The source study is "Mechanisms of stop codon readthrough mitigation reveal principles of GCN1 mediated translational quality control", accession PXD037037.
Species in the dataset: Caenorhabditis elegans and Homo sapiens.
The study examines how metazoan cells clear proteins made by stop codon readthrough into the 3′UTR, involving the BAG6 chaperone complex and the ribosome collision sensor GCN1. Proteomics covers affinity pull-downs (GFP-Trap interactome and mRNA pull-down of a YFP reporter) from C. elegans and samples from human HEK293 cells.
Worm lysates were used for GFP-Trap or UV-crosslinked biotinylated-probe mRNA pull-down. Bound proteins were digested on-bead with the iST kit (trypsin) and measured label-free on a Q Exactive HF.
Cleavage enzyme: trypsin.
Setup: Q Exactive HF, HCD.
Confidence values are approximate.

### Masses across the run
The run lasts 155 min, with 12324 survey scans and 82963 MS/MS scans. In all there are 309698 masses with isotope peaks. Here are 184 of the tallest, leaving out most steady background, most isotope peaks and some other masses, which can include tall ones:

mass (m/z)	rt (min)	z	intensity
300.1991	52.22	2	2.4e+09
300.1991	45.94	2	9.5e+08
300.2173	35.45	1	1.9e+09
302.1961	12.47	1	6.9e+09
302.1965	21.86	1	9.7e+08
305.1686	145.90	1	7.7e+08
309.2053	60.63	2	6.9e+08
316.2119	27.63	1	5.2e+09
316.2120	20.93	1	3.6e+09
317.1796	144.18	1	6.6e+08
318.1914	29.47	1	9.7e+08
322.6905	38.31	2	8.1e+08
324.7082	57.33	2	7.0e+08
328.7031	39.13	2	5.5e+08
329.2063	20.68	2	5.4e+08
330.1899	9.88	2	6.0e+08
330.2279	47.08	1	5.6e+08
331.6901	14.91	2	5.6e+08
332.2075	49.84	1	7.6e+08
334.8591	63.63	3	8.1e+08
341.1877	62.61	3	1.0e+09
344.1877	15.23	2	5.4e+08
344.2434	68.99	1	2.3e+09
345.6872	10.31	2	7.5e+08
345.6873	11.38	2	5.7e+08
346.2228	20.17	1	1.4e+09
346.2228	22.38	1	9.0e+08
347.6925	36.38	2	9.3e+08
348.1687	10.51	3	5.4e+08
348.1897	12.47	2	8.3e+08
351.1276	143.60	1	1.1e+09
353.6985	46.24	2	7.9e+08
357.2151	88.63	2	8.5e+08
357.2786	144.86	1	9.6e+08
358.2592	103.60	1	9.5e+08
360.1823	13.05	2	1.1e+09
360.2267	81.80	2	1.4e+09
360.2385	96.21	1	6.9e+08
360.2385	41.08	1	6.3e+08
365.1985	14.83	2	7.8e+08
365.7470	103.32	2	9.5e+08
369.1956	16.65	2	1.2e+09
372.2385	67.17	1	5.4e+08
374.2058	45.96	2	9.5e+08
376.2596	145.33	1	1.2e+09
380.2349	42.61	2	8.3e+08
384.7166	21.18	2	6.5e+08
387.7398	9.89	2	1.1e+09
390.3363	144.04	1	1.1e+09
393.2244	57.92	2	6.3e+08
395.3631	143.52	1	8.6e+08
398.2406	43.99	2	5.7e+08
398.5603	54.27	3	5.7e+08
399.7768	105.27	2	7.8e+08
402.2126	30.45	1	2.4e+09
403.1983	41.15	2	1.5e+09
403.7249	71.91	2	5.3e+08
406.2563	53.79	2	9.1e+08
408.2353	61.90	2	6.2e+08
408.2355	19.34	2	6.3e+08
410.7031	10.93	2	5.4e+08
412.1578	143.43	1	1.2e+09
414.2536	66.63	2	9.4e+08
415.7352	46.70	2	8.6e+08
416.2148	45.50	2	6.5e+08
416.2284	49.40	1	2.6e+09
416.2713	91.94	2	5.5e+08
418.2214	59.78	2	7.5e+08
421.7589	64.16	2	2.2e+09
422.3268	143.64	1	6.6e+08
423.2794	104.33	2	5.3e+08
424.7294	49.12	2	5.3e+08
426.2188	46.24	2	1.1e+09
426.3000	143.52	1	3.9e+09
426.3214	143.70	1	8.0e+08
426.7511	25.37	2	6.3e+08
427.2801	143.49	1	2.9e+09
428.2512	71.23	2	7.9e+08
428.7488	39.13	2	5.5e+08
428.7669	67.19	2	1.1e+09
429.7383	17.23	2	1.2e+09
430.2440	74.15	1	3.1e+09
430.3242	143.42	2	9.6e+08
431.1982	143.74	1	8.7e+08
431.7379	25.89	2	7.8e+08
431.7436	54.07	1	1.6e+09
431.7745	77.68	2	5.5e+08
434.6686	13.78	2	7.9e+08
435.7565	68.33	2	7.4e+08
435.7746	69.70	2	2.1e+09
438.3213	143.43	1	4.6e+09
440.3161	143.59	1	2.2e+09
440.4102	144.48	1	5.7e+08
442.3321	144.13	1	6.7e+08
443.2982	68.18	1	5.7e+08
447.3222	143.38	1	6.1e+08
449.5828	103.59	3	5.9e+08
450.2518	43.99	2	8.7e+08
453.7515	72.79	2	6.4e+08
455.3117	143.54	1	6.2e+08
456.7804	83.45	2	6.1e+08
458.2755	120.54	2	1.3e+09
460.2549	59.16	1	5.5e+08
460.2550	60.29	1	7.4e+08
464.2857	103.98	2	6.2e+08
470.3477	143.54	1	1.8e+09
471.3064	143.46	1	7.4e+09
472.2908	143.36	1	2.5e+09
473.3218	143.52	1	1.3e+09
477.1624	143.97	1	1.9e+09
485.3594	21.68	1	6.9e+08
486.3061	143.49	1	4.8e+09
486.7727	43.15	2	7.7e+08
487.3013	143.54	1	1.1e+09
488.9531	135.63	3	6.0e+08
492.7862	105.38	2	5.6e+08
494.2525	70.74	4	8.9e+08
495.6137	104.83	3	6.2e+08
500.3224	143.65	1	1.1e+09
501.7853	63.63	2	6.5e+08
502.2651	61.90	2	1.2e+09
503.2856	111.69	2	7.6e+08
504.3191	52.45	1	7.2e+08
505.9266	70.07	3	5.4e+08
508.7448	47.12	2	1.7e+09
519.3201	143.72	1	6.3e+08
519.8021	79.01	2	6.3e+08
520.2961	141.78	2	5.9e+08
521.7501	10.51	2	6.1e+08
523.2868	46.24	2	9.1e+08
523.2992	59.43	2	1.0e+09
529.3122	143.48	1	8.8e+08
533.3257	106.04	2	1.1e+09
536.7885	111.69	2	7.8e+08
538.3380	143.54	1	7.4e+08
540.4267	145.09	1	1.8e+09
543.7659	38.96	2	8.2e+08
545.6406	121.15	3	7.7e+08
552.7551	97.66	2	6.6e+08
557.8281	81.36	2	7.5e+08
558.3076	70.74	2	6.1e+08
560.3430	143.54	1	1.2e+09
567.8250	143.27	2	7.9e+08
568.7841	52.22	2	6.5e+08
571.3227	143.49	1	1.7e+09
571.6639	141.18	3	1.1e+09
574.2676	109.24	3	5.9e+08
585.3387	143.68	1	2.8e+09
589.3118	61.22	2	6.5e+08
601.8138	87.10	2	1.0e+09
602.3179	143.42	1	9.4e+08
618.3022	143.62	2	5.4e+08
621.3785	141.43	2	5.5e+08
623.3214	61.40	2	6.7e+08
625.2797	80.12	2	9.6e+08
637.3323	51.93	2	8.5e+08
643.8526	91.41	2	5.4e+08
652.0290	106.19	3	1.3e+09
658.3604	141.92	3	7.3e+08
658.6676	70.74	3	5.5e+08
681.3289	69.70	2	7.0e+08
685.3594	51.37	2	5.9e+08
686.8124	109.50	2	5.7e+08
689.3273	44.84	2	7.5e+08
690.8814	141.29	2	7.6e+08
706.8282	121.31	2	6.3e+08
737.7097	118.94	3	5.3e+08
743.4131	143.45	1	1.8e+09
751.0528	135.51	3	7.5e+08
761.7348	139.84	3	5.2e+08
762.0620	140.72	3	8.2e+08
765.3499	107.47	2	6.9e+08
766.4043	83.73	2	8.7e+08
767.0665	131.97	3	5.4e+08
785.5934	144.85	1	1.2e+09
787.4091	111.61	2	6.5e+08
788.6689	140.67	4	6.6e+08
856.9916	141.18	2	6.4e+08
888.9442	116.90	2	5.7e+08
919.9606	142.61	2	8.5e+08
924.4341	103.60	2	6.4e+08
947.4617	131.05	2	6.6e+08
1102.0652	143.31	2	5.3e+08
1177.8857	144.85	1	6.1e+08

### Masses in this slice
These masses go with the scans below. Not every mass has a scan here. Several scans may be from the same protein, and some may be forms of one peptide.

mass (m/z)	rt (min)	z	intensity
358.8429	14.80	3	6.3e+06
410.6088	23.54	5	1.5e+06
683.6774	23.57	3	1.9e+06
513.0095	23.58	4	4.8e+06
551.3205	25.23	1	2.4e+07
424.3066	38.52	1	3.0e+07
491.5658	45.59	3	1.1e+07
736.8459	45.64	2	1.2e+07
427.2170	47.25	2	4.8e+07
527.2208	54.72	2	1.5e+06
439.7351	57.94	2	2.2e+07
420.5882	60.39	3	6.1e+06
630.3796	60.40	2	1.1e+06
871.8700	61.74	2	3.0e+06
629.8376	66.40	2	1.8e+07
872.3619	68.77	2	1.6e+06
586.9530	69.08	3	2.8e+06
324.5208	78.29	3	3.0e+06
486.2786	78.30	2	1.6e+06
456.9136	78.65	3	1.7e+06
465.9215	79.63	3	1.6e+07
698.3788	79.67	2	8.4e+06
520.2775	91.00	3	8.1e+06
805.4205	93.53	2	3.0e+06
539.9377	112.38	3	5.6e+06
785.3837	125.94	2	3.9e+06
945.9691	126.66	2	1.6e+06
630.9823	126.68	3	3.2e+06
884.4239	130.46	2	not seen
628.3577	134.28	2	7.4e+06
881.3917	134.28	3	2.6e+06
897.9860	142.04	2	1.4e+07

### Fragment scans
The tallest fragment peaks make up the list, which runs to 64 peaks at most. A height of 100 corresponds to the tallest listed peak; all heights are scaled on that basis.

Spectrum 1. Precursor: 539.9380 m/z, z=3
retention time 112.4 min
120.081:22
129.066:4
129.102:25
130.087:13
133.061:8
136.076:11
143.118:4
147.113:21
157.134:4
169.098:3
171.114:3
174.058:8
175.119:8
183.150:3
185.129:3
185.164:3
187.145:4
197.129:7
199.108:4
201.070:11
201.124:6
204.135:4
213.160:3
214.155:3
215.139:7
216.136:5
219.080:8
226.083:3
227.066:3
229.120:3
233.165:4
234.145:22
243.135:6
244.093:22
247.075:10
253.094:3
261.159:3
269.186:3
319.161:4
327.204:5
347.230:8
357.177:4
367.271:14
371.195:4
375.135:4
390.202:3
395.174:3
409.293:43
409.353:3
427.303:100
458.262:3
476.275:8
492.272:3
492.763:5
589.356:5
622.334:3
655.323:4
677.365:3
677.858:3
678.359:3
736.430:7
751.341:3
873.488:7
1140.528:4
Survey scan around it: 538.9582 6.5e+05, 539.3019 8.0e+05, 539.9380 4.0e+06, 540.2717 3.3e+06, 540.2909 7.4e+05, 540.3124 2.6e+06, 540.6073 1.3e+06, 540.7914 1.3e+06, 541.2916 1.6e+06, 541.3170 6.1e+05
Proposed peptides: {"MDQLEQHFIELSK": "very strong, 99%"}
Source protein: PX domain-containing protein (snx-1, Q9GYJ9)
Matched peaks: 129.102 [y1-H2O], 120.081 [imm F], 234.145 [y2], 147.113 [y1], 130.087 [y1-NH3], 247.075 [b2], 476.275 [y4], 347.230 [y3], 219.080 [a2], 873.488 [y7], 736.430 [y6], 216.136 [y2-H2O], 589.356 [y5], 492.763 [y8-NH3^2], 371.195 [int(QLE)], 375.135 [b3], 357.177 [int(DQL)], 678.359 [y11-NH3^2+i], 677.365 [y11-H2O^2], 622.334 [y10^2], 492.272 [y8-H2O^2], 458.262 [y4-H2O], 677.858 [y11-NH3^2], 390.202 [int(FIE)]

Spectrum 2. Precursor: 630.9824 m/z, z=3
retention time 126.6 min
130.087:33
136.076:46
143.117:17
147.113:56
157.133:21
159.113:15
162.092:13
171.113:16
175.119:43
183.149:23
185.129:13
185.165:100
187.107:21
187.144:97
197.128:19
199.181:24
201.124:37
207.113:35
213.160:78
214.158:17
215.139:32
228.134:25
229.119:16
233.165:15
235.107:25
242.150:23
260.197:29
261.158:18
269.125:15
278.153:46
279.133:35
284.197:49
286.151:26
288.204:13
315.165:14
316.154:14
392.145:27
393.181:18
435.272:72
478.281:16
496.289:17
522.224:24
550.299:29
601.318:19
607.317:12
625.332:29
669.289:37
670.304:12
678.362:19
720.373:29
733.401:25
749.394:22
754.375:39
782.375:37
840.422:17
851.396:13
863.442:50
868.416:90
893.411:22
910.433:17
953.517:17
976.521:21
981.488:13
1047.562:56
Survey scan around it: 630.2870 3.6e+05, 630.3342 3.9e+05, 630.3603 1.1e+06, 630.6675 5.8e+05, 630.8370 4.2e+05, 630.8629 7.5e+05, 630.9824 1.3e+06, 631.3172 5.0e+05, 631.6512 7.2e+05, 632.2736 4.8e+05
Proposed peptides: {"ERPIEENIQLFEDMK": "very strong, 99%"}
Source protein: Probable glutamine--tRNA ligase (qars-1, O62431)
Matched peaks: 868.416 [b7], 147.113 [y1], 278.153 [y2], 754.375 [b6], 669.289 [y5], 782.375 [y6], 130.087 [y1-NH3], 625.332 [b5], 392.145 [int(FED)], 286.151 [b2], 522.224 [y4], 893.411 [y7-NH3], 393.181 [y3], 496.289 [b4], 840.422 [a7], 910.433 [y7], 478.281 [b4-H2O], 269.125 [b2-NH3], 981.488 [b8], 851.396 [b7-NH3], 607.317 [b5-H2O]

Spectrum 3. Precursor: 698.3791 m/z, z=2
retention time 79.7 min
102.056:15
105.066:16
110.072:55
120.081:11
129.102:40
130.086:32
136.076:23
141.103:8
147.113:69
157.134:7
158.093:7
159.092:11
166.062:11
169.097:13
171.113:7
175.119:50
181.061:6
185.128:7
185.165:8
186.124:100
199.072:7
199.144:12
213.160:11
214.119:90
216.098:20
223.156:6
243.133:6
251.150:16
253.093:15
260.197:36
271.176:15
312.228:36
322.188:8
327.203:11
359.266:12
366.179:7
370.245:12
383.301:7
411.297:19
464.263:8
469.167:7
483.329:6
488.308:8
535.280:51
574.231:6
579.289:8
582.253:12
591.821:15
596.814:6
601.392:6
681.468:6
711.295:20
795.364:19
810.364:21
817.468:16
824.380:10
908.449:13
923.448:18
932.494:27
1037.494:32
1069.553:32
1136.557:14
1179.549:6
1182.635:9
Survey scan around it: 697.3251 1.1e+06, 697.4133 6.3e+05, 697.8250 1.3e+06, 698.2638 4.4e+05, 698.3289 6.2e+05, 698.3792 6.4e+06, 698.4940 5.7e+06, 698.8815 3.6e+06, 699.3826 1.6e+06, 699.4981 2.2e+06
Proposed peptides: {"NVIHDSEIEVIK": "very strong, 99%"}
Source protein: Prolyl 4-hydroxylase subunit alpha-2 (phy-2, Q20065)
Matched peaks: 186.124 [a2], 214.119 [b2], 147.113 [y1], 110.072 [imm H], 535.280 [y9^2], 129.102 [y1-H2O], 260.197 [y2], 1037.494 [b9], 1069.553 [y9], 130.086 [y1-NH3], 932.494 [y8], 795.364 [b7], 251.150 [int(IH)], 817.468 [y7], 253.093 [int(HD)], 102.056 [imm E], 591.821 [y10^2], 1136.557 [b10], 908.449 [b8], 359.266 [y3], 327.203 [b3], 213.160 [int(VI)], 1182.635 [y10], 464.263 [b4], 185.165 [int(VI-CO)], 579.289 [b5], 488.308 [y4], 366.179 [int(IHD)], 469.167 [int(HDSE)], 243.133 [int(EI)], 223.156 [int(IH-CO)], 601.392 [y5]

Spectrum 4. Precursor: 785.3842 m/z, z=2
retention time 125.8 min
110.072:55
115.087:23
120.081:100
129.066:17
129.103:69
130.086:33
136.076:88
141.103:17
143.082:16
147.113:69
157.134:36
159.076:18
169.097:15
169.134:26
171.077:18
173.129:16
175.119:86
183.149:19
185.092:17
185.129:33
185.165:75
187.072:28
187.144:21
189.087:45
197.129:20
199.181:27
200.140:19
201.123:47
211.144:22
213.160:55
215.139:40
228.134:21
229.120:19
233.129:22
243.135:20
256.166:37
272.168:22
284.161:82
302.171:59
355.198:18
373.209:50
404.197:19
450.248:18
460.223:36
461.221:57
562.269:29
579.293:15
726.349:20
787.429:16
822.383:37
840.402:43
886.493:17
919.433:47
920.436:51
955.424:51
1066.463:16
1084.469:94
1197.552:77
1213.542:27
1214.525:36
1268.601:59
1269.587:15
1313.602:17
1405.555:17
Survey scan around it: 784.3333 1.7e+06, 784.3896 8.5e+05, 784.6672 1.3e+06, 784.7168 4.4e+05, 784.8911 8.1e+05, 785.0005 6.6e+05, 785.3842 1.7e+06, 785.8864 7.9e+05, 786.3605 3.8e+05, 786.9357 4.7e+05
Proposed peptides: {"TSLAIEDNFEQFR": "very strong, 99%"}
Source protein: Protein containing ALS2cr12 (ALS2CR12) signature (ddn-1, Q95Q93)
Matched peaks: 120.081 [imm F], 1084.469 [y8], 175.119 [y1], 284.161 [b3-H2O], 1197.552 [y9], 302.171 [b3], 1268.601 [y10], 955.424 [y7], 373.209 [b4], 189.087 [b2], 840.402 [y6], 822.383 [y6-H2O], 562.269 [y4-NH3], 726.349 [y5], 171.077 [b2-H2O], 450.248 [y3], 355.198 [b4-H2O], 1066.463 [y8-H2O], 579.293 [y4]

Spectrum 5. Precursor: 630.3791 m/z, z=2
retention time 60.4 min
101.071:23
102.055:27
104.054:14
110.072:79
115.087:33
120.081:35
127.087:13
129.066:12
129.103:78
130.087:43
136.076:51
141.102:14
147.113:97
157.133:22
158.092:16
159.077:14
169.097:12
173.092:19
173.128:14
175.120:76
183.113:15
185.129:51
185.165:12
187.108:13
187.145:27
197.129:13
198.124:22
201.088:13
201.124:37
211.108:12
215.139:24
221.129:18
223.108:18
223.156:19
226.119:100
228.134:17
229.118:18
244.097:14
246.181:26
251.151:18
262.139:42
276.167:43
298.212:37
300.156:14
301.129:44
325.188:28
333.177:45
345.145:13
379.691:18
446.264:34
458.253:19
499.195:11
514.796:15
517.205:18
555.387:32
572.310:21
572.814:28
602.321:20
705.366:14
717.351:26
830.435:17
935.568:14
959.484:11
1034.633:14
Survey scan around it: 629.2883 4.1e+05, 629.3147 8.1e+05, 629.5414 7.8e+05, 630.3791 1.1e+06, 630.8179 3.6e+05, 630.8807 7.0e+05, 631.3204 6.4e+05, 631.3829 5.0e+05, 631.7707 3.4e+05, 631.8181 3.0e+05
Proposed peptides: {"PQVAAHTPLVVK": "very strong, 99%"}
Source protein: Probable glutamine--tRNA ligase (qars-1, O62431)
Matched peaks: 226.119 [b2], 147.113 [y1], 110.072 [imm H], 129.103 [y1-H2O], 130.087 [y1-NH3], 555.387 [y5], 325.188 [b3], 246.181 [y2], 101.071 [imm Q], 198.124 [a2], 458.253 [b9^2], 935.568 [y9], 1034.633 [y10], 705.366 [b7]

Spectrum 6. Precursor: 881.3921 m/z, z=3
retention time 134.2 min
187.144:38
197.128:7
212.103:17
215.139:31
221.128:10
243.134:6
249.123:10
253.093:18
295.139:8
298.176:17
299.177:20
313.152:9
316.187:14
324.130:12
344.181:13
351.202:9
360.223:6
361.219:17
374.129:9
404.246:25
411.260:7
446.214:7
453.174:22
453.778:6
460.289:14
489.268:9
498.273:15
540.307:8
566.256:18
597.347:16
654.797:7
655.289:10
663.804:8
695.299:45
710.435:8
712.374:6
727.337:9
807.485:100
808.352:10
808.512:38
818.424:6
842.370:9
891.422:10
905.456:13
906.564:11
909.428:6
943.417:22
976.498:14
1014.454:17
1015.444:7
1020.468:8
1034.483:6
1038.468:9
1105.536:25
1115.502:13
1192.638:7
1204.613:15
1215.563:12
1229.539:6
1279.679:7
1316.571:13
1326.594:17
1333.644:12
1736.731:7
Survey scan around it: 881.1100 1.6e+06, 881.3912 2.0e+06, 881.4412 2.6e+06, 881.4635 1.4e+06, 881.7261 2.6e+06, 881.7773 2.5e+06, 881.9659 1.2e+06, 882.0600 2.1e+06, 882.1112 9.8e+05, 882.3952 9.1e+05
Proposed peptides: {"DHAELEITEYDPNTATDNDFGFK": "very strong, 99%"}
Source protein: Myelin regulatory factor homolog 2 (myrf-2, D9PTN5)
Matched peaks: 695.299 [b6], 943.417 [y8], 453.174 [b4], 566.256 [b5], 253.093 [b2], 1326.594 [y12], 1014.454 [y9], 498.273 [y4], 344.181 [int(EIT)], 1115.502 [y10], 1316.571 [b11], 324.130 [b3], 655.289 [y12-NH3^2], 891.422 [b8-H2O], 842.370 [y7], 351.202 [y3], 1038.468 [b9], 727.337 [y6], 313.152 [int(PNT)], 295.139 [int(PNT-H2O)], 663.804 [y12^2], 1020.468 [b9-H2O], 654.797 [y12-H2O^2], 1015.444 [b18^2], 446.214 [b8-H2O^2], 909.428 [b8], 1229.539 [y11]
Probably co-isolated: TITLEVEASDTIENVK (2+, m/z 881.46): 215.139 [b2], 316.187 [b3], 360.223 [y3], 489.268 [y4], 818.424 [y7], 905.456 [y8], 976.498 [y9], 1105.536 [y10], 1204.613 [y11], 1333.644 [y12]

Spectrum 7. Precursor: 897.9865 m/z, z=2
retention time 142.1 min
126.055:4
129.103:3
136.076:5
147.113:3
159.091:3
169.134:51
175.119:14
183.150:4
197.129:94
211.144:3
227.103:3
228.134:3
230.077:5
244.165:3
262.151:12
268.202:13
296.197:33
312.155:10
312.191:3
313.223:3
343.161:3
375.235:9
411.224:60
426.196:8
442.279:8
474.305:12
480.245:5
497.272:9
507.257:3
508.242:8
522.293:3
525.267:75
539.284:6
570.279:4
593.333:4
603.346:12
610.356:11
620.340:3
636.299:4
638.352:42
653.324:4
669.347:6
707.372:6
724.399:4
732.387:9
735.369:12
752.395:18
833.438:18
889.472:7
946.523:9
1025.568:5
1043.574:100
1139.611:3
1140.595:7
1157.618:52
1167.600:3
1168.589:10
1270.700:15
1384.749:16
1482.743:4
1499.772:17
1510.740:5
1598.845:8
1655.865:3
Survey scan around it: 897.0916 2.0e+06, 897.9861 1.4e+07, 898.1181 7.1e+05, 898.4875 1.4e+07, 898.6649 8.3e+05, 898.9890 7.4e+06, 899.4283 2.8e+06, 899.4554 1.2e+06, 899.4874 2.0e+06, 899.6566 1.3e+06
Proposed peptides: none found

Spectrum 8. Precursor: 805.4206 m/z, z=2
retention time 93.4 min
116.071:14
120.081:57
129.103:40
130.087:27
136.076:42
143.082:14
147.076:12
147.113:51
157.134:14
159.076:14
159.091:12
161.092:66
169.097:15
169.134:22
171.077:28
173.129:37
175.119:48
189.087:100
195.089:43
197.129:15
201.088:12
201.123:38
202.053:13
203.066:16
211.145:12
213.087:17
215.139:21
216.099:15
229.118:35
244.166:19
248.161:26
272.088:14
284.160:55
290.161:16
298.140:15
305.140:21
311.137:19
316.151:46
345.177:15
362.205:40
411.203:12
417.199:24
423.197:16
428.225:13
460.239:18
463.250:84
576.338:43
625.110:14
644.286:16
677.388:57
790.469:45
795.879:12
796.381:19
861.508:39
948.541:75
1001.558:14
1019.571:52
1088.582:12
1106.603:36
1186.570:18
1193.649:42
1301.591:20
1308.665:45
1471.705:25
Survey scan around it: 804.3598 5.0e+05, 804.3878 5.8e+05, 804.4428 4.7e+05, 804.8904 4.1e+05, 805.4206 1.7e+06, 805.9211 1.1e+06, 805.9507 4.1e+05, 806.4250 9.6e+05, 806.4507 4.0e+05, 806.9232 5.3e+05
Proposed peptides: {"TSLDSSASALTLTNTK": "very strong, 99%"}
Source protein: Myelin regulatory factor homolog 2 (myrf-2, D9PTN5)
Matched peaks: 189.087 [b2], 463.250 [y4], 948.541 [y9], 161.092 [a2], 677.388 [y6], 284.160 [b3-H2O], 1019.571 [y10], 147.113 [y1], 316.151 [int(SLD)], 1308.665 [y13], 790.469 [y7], 576.338 [y5], 1193.649 [y12], 129.103 [y1-H2O], 362.205 [y3], 861.508 [y8], 201.123 [int(SL)], 173.129 [int(SL-CO)], 1106.603 [y11], 229.118 [int(LD)], 171.077 [b2-H2O], 130.087 [y1-NH3], 248.161 [y2], 417.199 [b4], 215.139 [int(LT)], 203.066 [int(DS)], 644.286 [b7-H2O], 197.129 [int(LT-H2O)], 345.177 [y3-NH3], 298.140 [int(SLD-H2O)], 216.099 [int(TN)], 1001.558 [y10-H2O], 159.076 [int(SA)], 1088.582 [y11-H2O]

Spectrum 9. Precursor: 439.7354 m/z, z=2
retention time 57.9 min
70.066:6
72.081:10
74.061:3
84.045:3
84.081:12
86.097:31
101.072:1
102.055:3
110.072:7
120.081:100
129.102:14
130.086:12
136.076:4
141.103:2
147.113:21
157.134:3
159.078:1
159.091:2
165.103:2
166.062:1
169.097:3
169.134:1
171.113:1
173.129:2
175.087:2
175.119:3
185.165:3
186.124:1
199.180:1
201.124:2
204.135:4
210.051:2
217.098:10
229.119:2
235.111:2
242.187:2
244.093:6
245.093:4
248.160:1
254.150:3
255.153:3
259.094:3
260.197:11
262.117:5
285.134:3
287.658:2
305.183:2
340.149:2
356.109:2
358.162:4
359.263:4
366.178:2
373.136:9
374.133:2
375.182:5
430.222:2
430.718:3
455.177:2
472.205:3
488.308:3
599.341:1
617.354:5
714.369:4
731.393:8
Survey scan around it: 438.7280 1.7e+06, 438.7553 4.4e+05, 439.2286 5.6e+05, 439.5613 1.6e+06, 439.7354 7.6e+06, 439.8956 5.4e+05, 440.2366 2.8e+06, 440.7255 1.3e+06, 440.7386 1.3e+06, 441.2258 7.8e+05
Proposed peptides: {"FNEEVLK": "very strong, 98%"}
Source protein: Protein containing ALS2cr12 (ALS2CR12) signature (ddn-1, Q95Q93)
Matched peaks: 120.081 [imm F], 86.097 [imm L/I], 147.113 [y1], 129.102 [y1-H2O], 84.081 [imm K-NH3], 130.086 [y1-NH3], 260.197 [y2], 72.081 [imm V], 373.136 [int(NEE)], 731.393 [y6], 244.093 [int(NE)], 617.354 [y5], 262.117 [b2], 245.093 [b2-NH3], 714.369 [y6-NH3], 358.162 [int(EEV)], 359.263 [y3], 472.205 [int(NEEV)], 488.308 [y4], 259.094 [int(EE)], 102.055 [imm E], 84.045 [imm E-H2O], 340.149 [int(EEV-H2O)], 201.124 [int(EV-CO)], 242.187 [y2-H2O], 374.133 [b3-NH3], 229.119 [int(EV)], 599.341 [y5-H2O]

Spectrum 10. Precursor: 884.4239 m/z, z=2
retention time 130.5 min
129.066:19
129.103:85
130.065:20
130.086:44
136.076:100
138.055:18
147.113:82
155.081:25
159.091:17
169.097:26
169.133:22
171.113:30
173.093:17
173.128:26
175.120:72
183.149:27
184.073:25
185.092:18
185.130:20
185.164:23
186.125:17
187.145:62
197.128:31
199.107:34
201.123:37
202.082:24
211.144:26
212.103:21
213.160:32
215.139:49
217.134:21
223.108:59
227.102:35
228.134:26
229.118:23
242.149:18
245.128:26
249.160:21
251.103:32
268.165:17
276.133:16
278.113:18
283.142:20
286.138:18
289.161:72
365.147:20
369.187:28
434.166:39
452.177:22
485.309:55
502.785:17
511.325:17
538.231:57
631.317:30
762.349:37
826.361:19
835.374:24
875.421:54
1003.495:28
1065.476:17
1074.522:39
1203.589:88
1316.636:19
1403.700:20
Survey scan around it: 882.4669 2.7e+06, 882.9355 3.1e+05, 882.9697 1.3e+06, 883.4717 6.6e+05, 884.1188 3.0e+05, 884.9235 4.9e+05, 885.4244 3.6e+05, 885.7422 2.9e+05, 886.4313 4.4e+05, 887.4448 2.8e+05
Proposed peptides: {"SYNSIEAQLMNIDNR": "very strong, 99%"}
Source protein: Protein containing ALS2cr12 (ALS2CR12) signature (ddn-1, Q95Q93)
Matched peaks: 136.076 [imm Y], 1203.589 [y10], 289.161 [y2], 175.120 [y1], 223.108 [a2], 875.421 [prec-H2O^2], 434.166 [b4-H2O], 1074.522 [y9], 762.349 [y6], 251.103 [b2], 631.317 [y5], 1003.495 [y8], 452.177 [b4], 1403.700 [y12], 365.147 [b3]

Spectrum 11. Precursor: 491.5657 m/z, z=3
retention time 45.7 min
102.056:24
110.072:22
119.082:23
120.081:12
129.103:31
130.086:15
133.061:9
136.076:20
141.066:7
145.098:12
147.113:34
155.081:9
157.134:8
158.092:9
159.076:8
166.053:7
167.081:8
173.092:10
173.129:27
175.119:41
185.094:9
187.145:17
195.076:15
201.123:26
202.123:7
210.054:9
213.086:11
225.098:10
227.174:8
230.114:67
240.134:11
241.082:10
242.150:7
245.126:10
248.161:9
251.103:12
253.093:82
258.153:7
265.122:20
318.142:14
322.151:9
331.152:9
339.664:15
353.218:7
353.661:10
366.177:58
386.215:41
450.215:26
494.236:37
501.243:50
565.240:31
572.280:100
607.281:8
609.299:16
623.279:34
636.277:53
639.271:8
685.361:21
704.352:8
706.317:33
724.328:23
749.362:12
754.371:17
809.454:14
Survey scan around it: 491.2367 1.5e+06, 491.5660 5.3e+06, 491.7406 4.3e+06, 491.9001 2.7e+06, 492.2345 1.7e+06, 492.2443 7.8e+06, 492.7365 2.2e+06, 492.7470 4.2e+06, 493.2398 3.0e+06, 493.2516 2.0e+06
Proposed peptides: {"DHIQETLADQM[+15.9949]R": "very strong, 99%"}
Source protein: Protein containing ALS2cr12 (ALS2CR12) signature (ddn-1, Q95Q93)
Matched peaks: 572.280 [y5-CH4SO], 253.093 [b2], 366.177 [b3], 636.277 [y5], 501.243 [y4-CH4SO], 175.119 [y1], 386.215 [y3-CH4SO], 494.236 [b4], 623.279 [b5], 706.317 [b6-H2O], 565.240 [y4], 450.215 [y3], 102.056 [imm E], 724.328 [b6], 110.072 [imm H], 685.361 [y6-CH4SO], 749.362 [y6], 353.661 [b6-H2O^2], 225.098 [a2], 322.151 [y2], 158.092 [y1-NH3]

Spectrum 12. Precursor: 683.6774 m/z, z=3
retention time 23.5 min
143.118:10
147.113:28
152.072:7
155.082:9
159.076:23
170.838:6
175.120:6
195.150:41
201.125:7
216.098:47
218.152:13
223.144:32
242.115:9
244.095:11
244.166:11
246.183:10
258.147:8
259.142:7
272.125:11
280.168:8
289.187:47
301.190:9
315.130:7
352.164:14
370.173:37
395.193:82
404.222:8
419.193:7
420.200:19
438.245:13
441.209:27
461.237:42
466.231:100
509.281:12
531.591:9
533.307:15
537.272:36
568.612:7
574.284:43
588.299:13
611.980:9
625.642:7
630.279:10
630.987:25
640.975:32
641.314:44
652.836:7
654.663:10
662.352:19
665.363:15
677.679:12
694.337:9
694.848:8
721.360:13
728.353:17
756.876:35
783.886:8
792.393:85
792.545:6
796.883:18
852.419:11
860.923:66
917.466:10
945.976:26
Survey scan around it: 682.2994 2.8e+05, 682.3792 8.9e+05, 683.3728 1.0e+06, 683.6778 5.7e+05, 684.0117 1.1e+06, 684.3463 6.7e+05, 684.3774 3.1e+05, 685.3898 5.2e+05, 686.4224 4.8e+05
Proposed peptides: {"SAGLHAAHERELDETREK": "very strong, 99%"}
Source protein: Protein containing ALS2cr12 (ALS2CR12) signature (ddn-1, Q95Q93)
Matched peaks: 792.393 [y13^2], 860.923 [y14^2], 216.098 [b3], 537.272 [b6], 756.876 [y12^2], 147.113 [y1], 945.976 [y16^2], 630.987 [y16^3], 159.076 [b2], 662.352 [y5], 533.307 [y4], 588.299 [y9^2], 721.360 [y11^2], 677.679 [prec-H2O^3], 509.281 [a6], 852.419 [y14-NH3^2], 917.466 [y15^2], 654.663 [y17^3], 694.337 [b13^2], 611.980 [y15^3], 258.147 [y2-H2O], 783.886 [y13-NH3^2], 652.836 [y10^2]

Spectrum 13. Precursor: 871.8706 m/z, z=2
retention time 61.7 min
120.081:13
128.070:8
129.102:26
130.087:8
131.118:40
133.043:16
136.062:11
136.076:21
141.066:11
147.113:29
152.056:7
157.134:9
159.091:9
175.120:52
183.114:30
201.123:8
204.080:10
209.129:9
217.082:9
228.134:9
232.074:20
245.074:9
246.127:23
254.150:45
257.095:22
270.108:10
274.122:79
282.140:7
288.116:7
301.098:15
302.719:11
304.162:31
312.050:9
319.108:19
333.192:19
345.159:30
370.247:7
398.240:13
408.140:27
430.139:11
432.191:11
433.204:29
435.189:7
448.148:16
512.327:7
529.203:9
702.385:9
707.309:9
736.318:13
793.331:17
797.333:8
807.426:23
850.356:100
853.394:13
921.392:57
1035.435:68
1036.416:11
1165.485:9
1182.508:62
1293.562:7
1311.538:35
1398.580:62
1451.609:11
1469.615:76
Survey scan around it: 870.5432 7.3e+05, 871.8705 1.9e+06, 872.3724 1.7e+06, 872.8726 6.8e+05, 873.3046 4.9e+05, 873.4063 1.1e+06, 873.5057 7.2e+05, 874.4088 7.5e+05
Proposed peptides: {"IC[+57.0215]ASEFNAGGSTDEER": "very strong, 99%"}
Source protein: Protein containing ALS2cr12 (ALS2CR12) signature (ddn-1, Q95Q93)
Matched peaks: 850.356 [y8], 274.122 [b2], 1469.615 [y14], 1035.435 [y10], 1398.580 [y13], 1182.508 [y11], 921.392 [y9], 175.120 [y1], 1311.538 [y12], 304.162 [y2], 345.159 [b3], 433.204 [y3], 246.127 [a2], 232.074 [int(C[+57.0215]A)], 319.108 [int(C[+57.0215]AS)], 793.331 [y7], 133.043 [imm C(cam)], 448.148 [int(C[+57.0215]ASE)], 301.098 [int(C[+57.0215]AS-H2O)], 120.081 [imm F], 736.318 [y6], 1451.609 [y14-H2O], 432.191 [b4], 204.080 [int(C[+57.0215]A-CO)], 217.082 [int(SE)], 1165.485 [y11-NH3], 435.189 [int(ASEF)]

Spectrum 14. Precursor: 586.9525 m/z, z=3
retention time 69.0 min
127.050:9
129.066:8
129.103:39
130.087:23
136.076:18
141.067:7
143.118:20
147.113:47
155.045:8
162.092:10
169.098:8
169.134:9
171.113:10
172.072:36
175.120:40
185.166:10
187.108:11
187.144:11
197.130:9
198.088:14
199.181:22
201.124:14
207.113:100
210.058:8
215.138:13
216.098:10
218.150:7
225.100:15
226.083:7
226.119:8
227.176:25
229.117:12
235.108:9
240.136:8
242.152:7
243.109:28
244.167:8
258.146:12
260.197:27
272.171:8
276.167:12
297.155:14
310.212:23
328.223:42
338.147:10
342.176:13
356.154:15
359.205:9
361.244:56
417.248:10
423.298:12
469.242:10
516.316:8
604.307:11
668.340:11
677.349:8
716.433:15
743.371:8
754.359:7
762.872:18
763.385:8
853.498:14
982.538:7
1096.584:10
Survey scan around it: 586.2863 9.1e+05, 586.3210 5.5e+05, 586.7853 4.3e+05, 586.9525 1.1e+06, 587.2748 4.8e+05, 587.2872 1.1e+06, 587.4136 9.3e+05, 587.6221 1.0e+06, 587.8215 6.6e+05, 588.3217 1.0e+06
Proposed peptides: {"SFGNEQNEHSIVLER": "very strong, 99%"}
Source protein: F-box domain-containing protein (CELE_T28B11.1, Q22842)
Matched peaks: 207.113 [a2], 175.120 [y1], 762.872 [y13^2], 716.433 [y6], 853.498 [y7], 668.340 [y11-H2O^2], 604.307 [y10-NH3^2], 1096.584 [y9], 417.248 [y3], 235.108 [b2], 516.316 [y4], 677.349 [y11^2], 982.538 [y8], 754.359 [y13-NH3^2]

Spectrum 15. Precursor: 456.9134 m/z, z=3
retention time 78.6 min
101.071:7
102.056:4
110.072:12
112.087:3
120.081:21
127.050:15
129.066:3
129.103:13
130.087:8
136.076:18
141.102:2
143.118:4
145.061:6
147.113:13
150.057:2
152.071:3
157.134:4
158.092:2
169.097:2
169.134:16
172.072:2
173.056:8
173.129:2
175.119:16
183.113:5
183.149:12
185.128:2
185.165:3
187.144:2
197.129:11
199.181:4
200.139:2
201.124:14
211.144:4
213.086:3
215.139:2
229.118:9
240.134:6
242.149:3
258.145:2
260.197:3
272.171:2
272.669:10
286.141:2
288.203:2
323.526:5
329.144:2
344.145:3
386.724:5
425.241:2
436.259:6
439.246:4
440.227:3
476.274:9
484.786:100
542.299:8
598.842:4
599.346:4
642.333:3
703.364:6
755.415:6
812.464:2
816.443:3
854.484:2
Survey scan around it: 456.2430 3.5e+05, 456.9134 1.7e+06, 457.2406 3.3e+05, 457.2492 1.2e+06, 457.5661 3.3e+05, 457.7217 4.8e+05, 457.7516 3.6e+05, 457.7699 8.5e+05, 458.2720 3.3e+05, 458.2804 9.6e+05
Proposed peptides: {"GDLDPVIDRVNR": "very strong, 99%"}
Source protein: Prolyl 4-hydroxylase subunit alpha-2 (phy-2, Q20065)
Matched peaks: 484.786 [y8^2], 169.134 [int(PV-CO)], 175.119 [y1], 201.124 [int(DL-CO)], 197.129 [int(PV)], 272.669 [y4^2], 476.274 [y8-NH3^2], 229.118 [int(DL)], 542.299 [y9^2], 173.056 [b2], 436.259 [y7^2], 755.415 [y6-NH3], 145.061 [a2], 386.724 [y6^2], 599.346 [y10^2+i], 598.842 [y10^2], 112.087 [imm R-NH3], 213.086 [int(DP)], 642.333 [y5-NH3], 344.145 [int(DLD)], 286.141 [b3], 158.092 [y1-NH3], 258.145 [a3], 854.484 [y7-NH3], 425.241 [int(LDPV)]

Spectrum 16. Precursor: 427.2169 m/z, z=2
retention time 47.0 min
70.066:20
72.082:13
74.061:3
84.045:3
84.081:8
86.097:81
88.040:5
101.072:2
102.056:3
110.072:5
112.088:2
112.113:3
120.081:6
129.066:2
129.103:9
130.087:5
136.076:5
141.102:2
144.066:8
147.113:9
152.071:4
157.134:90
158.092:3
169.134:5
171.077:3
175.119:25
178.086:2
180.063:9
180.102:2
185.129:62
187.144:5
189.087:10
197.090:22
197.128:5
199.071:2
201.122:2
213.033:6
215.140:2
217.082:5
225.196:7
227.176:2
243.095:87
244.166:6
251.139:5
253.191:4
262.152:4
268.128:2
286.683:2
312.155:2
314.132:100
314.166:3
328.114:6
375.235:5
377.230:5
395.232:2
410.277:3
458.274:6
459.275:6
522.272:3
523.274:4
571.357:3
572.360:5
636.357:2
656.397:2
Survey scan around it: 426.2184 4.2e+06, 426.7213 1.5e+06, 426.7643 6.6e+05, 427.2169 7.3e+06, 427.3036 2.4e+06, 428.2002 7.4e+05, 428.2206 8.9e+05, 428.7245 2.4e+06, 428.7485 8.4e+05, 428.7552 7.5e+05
Proposed peptides: not identified

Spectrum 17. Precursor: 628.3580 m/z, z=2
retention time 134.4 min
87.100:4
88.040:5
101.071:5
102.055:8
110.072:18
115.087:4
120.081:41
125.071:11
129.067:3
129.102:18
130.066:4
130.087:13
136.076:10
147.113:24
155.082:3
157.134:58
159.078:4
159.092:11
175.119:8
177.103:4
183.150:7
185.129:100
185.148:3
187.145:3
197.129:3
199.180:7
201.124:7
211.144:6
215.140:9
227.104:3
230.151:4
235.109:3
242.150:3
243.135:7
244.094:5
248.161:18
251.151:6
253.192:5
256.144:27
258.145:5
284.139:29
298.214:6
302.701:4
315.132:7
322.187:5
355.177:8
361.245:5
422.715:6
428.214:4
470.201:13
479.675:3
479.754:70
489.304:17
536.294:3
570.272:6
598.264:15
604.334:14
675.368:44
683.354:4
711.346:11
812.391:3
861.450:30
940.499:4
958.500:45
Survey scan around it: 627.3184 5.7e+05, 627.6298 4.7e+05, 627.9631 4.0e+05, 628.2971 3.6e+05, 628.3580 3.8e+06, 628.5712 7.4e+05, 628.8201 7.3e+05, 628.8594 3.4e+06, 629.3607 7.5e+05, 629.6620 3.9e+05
Proposed peptides: {"ALLPWADGAITK": "very strong, 99%"}
Source protein: Probable glutamine--tRNA ligase (qars-1, O62431)
Matched peaks: 185.129 [b2], 479.754 [y9^2], 157.134 [a2], 958.500 [y9], 675.368 [y7], 861.450 [y8], 284.139 [int(PW)], 256.144 [int(PW-CO)], 147.113 [y1], 129.102 [y1-H2O], 248.161 [y2], 489.304 [y5], 598.264 [int(PWADGA)], 604.334 [y6], 470.201 [int(PWAD)], 130.087 [y1-NH3], 159.092 [imm W], 215.140 [int(IT)], 355.177 [int(PWA)], 183.150 [int(LP-CO)], 315.132 [int(ADGA)], 422.715 [y8-NH3^2], 211.144 [int(LP)], 298.214 [b3], 361.245 [y3], 244.094 [int(ADG)], 101.071 [int(GA-CO)], 88.040 [imm D], 230.151 [y2-H2O], 187.145 [int(IT-CO)], 536.294 [y10^2], 197.129 [int(IT-H2O)], 242.150 [int(GAI)], 129.067 [int(GA)]

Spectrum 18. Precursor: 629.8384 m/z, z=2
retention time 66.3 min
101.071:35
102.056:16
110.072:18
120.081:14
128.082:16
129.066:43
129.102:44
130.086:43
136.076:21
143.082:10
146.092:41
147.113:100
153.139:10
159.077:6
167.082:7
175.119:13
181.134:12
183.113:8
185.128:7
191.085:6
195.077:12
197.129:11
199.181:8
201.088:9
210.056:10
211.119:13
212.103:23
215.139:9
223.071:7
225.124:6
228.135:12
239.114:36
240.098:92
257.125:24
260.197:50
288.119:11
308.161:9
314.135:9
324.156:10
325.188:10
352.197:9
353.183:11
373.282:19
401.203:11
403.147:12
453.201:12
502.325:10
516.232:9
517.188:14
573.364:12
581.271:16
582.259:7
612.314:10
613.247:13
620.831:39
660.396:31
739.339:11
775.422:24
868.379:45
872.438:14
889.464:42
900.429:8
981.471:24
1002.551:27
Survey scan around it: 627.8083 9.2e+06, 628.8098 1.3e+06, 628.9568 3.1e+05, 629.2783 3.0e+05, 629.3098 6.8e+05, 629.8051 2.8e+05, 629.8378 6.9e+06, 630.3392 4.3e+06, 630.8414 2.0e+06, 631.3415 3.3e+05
Proposed peptides: {"QQLNDSAEIIK": "very strong, 99%"}
Source protein: Protein containing ALS2cr12 (ALS2CR12) signature (ddn-1, Q95Q93)
Matched peaks: 147.113 [y1], 240.098 [b2-NH3], 260.197 [y2], 868.379 [b8-H2O], 129.102 [y1-H2O], 130.086 [y1-NH3], 889.464 [y8], 620.831 [prec-H2O^2], 239.114 [b2-H2O], 101.071 [a1], 660.396 [y6], 1002.551 [y9], 775.422 [y7], 257.125 [b2], 981.471 [b9-H2O], 373.282 [y3], 581.271 [b5-H2O], 102.056 [imm E], 872.438 [y8-NH3], 403.147 [int(DSAE)], 228.135 [int(LN)], 573.364 [y5], 288.119 [int(SAE)], 353.183 [b3-NH3], 401.203 [int(SAEI)], 739.339 [b7-H2O], 502.325 [y4], 201.088 [int(AE)], 352.197 [b3-H2O], 582.259 [b5-NH3], 159.077 [int(SA)]

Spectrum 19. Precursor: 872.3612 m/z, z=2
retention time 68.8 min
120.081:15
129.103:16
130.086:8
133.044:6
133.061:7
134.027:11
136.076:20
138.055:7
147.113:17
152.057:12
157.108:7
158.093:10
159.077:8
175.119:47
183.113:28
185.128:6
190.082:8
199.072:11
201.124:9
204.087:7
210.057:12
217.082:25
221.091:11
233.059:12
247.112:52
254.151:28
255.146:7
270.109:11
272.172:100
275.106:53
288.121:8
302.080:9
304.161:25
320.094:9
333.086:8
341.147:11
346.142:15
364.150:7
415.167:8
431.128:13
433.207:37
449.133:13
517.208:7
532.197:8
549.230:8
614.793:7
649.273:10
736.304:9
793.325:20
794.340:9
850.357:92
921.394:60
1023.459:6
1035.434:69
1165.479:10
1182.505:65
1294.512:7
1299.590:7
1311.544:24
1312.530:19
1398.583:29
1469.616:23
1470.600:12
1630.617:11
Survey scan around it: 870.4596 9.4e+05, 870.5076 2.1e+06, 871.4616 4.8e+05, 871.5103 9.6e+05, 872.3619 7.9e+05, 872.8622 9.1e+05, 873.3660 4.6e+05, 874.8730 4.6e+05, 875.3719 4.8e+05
Proposed peptides: unidentified

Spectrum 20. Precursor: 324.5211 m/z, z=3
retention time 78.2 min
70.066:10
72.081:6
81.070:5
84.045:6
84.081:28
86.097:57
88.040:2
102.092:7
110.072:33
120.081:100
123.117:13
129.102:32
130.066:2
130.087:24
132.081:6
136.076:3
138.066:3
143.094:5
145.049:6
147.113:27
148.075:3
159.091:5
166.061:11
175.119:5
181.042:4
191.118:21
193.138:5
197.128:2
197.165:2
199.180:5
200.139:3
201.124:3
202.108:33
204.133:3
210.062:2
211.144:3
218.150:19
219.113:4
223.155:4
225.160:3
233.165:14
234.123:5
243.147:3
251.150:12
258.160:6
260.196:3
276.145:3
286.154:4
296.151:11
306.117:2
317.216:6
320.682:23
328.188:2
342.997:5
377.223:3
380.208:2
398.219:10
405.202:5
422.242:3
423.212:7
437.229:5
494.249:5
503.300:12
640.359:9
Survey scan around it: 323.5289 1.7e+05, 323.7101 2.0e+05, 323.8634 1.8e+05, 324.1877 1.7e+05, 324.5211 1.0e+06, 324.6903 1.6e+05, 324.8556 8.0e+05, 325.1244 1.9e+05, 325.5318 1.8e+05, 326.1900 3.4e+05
Proposed peptides: {"AFIHWVAK": "very strong, 99%"}
Source protein: Probable glutamine--tRNA ligase (qars-1, O62431)
Matched peaks: 120.081 [imm F], 86.097 [imm L/I], 110.072 [imm H], 129.102 [y1-H2O], 84.081 [imm K-NH3], 147.113 [y1], 130.087 [y1-NH3], 320.682 [y5^2], 191.118 [a2], 218.150 [y2], 251.150 [int(IH)], 503.300 [y4], 398.219 [int(FIH)], 640.359 [y5], 423.212 [int(HWV)], 72.081 [imm V], 317.216 [y3], 258.160 [int(WV-CO)], 159.091 [imm W], 437.229 [int(IHW)], 494.249 [int(HWVA)], 223.155 [int(IH-CO)], 286.154 [int(WV)], 219.113 [b2], 377.223 [y6^2], 201.124 [y2-NH3], 200.139 [y2-H2O]

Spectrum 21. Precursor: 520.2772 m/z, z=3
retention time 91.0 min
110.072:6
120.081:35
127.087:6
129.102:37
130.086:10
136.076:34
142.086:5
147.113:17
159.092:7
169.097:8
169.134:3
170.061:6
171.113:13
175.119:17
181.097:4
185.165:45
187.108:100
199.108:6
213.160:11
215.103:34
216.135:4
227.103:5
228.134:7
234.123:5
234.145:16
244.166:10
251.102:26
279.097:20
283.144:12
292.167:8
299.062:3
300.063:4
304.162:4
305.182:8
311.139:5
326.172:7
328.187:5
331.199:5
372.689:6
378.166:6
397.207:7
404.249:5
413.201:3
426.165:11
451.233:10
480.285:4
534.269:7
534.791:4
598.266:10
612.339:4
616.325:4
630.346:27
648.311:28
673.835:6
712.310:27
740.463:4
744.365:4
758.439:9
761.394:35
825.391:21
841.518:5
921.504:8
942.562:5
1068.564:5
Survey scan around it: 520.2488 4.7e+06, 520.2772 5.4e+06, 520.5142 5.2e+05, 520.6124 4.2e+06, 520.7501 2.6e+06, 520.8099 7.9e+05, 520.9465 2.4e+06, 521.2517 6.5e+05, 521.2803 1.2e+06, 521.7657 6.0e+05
Proposed peptides: {"IVDYFYKPEVASK": "very strong, 99%"}
Source protein: Myelin regulatory factor homolog 2 (myrf-2, D9PTN5)
Matched peaks: 185.165 [a2], 129.102 [y1-H2O], 120.081 [imm F], 136.076 [imm Y], 630.346 [y6], 147.113 [y1], 234.145 [y2], 426.165 [int(DYF)], 213.160 [b2], 130.086 [y1-NH3], 758.439 [y7], 921.504 [y8], 305.182 [y3], 397.207 [int(PEVA)], 326.172 [int(PEV)], 378.166 [int(VDY)], 673.835 [y11^2], 328.187 [b3], 404.249 [y4], 1068.564 [y9], 616.325 [y10^2], 534.791 [y9^2], 216.135 [y2-H2O], 612.339 [y6-H2O]

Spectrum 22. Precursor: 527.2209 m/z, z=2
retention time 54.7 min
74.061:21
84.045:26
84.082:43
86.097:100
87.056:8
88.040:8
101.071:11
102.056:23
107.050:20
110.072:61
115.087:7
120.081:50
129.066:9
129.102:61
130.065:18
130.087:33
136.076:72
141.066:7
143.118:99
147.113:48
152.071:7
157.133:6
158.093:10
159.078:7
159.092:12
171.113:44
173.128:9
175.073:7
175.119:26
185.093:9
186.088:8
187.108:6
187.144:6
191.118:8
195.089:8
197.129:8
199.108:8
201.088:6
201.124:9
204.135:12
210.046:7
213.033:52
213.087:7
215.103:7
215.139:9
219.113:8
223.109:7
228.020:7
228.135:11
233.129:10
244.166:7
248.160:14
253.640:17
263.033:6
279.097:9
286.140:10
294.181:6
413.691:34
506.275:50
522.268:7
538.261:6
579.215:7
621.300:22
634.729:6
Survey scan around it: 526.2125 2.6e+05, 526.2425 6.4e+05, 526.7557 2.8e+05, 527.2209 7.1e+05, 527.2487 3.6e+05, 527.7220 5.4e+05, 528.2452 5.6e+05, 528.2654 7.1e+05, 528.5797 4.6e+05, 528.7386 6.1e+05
Proposed peptides: unassigned

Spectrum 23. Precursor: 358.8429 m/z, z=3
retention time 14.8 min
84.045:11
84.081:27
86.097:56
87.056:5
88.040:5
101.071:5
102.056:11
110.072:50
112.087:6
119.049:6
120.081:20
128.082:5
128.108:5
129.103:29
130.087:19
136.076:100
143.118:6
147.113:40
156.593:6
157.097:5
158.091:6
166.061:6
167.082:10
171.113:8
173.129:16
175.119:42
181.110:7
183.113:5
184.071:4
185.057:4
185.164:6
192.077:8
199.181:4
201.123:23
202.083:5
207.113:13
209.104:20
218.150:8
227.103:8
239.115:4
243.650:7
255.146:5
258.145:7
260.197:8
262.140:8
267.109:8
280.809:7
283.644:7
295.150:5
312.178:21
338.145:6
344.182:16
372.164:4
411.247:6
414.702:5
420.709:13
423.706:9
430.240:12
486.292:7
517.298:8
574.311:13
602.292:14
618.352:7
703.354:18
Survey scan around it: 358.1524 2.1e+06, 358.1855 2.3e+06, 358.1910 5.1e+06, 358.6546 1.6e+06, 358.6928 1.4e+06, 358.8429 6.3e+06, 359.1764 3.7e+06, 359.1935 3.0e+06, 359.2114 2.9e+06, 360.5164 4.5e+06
Proposed peptides: {"YAHEYVHR": "very strong, 99%"}
Source protein: Prolyl 4-hydroxylase subunit alpha-2 (phy-2, Q20065)
Matched peaks: 136.076 [imm Y], 110.072 [imm H], 175.119 [y1], 312.178 [y2], 703.354 [y5], 574.311 [y4], 207.113 [a2], 420.709 [y6^2], 102.056 [imm E], 84.045 [imm E-H2O], 280.809 [y6^3], 411.247 [y3], 156.593 [y2^2], 158.091 [y1-NH3], 112.087 [imm R-NH3], 338.145 [int(AHE)], 295.150 [y2-NH3], 372.164 [b3]

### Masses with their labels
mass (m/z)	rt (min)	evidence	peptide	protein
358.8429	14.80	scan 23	YAHEYVHR	phy-2
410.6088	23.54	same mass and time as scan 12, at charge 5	SAGLHAAHERELDETREK	ddn-1
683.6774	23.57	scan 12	SAGLHAAHERELDETREK	ddn-1
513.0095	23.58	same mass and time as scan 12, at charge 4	SAGLHAAHERELDETREK	ddn-1
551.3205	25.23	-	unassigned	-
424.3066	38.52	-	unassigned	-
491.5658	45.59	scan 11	DHIQETLADQM[+15.9949]R	ddn-1
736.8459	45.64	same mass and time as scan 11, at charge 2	DHIQETLADQM[+15.9949]R	ddn-1
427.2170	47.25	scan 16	unassigned	-
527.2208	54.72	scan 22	unassigned	-
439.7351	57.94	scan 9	FNEEVLK	ddn-1
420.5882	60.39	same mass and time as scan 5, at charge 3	PQVAAHTPLVVK	qars-1
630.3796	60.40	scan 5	PQVAAHTPLVVK	qars-1
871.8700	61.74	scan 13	IC[+57.0215]ASEFNAGGSTDEER	ddn-1
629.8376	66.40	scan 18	QQLNDSAEIIK	ddn-1
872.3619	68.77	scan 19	unassigned	-
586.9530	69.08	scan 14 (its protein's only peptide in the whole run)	SFGNEQNEHSIVLER	F-box domain-containing protein (Q22842) (rests on one peptide)
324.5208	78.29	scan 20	AFIHWVAK	qars-1
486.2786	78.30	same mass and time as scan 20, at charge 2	AFIHWVAK	qars-1
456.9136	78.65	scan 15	GDLDPVIDRVNR	phy-2
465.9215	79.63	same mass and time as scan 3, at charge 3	NVIHDSEIEVIK	phy-2
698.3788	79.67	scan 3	NVIHDSEIEVIK	phy-2
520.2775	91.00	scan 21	IVDYFYKPEVASK	myrf-2
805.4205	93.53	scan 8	TSLDSSASALTLTNTK	myrf-2
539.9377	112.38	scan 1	MDQLEQHFIELSK	snx-1
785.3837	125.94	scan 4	TSLAIEDNFEQFR	ddn-1
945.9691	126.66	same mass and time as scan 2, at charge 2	ERPIEENIQLFEDMK	qars-1
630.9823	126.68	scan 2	ERPIEENIQLFEDMK	qars-1
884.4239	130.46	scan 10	SYNSIEAQLMNIDNR	ddn-1
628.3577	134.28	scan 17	ALLPWADGAITK	qars-1
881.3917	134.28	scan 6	DHAELEITEYDPNTATDNDFGFK	myrf-2
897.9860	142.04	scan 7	unassigned	-

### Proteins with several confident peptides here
- Scans 2, 5, 17 and 20: 4 peptides of Probable glutamine--tRNA ligase (qars-1, O62431). These scans cover residues 60-71, 152-163, 383-397 and 685-692 of its 786 residues.
- Scans 3, 15 and 23: 3 peptides of Prolyl 4-hydroxylase subunit alpha-2 (phy-2, Q20065). These scans cover residues 56-63, 332-343 and 378-389 of its 539 residues.
- Scans 4, 9, 10, 11, 12, 13 and 18: 7 peptides of Protein containing ALS2cr12 (ALS2CR12) signature (ddn-1, Q95Q93). These scans cover residues 31-48, 120-130, 154-160, 210-222, 238-252, 276-291 and 359-370 of its 402 residues.
- Scans 6, 8 and 21: 3 peptides of Myelin regulatory factor homolog 2 (myrf-2, D9PTN5). These scans cover residues 585-597, 699-714 and 823-845 of its 1009 residues.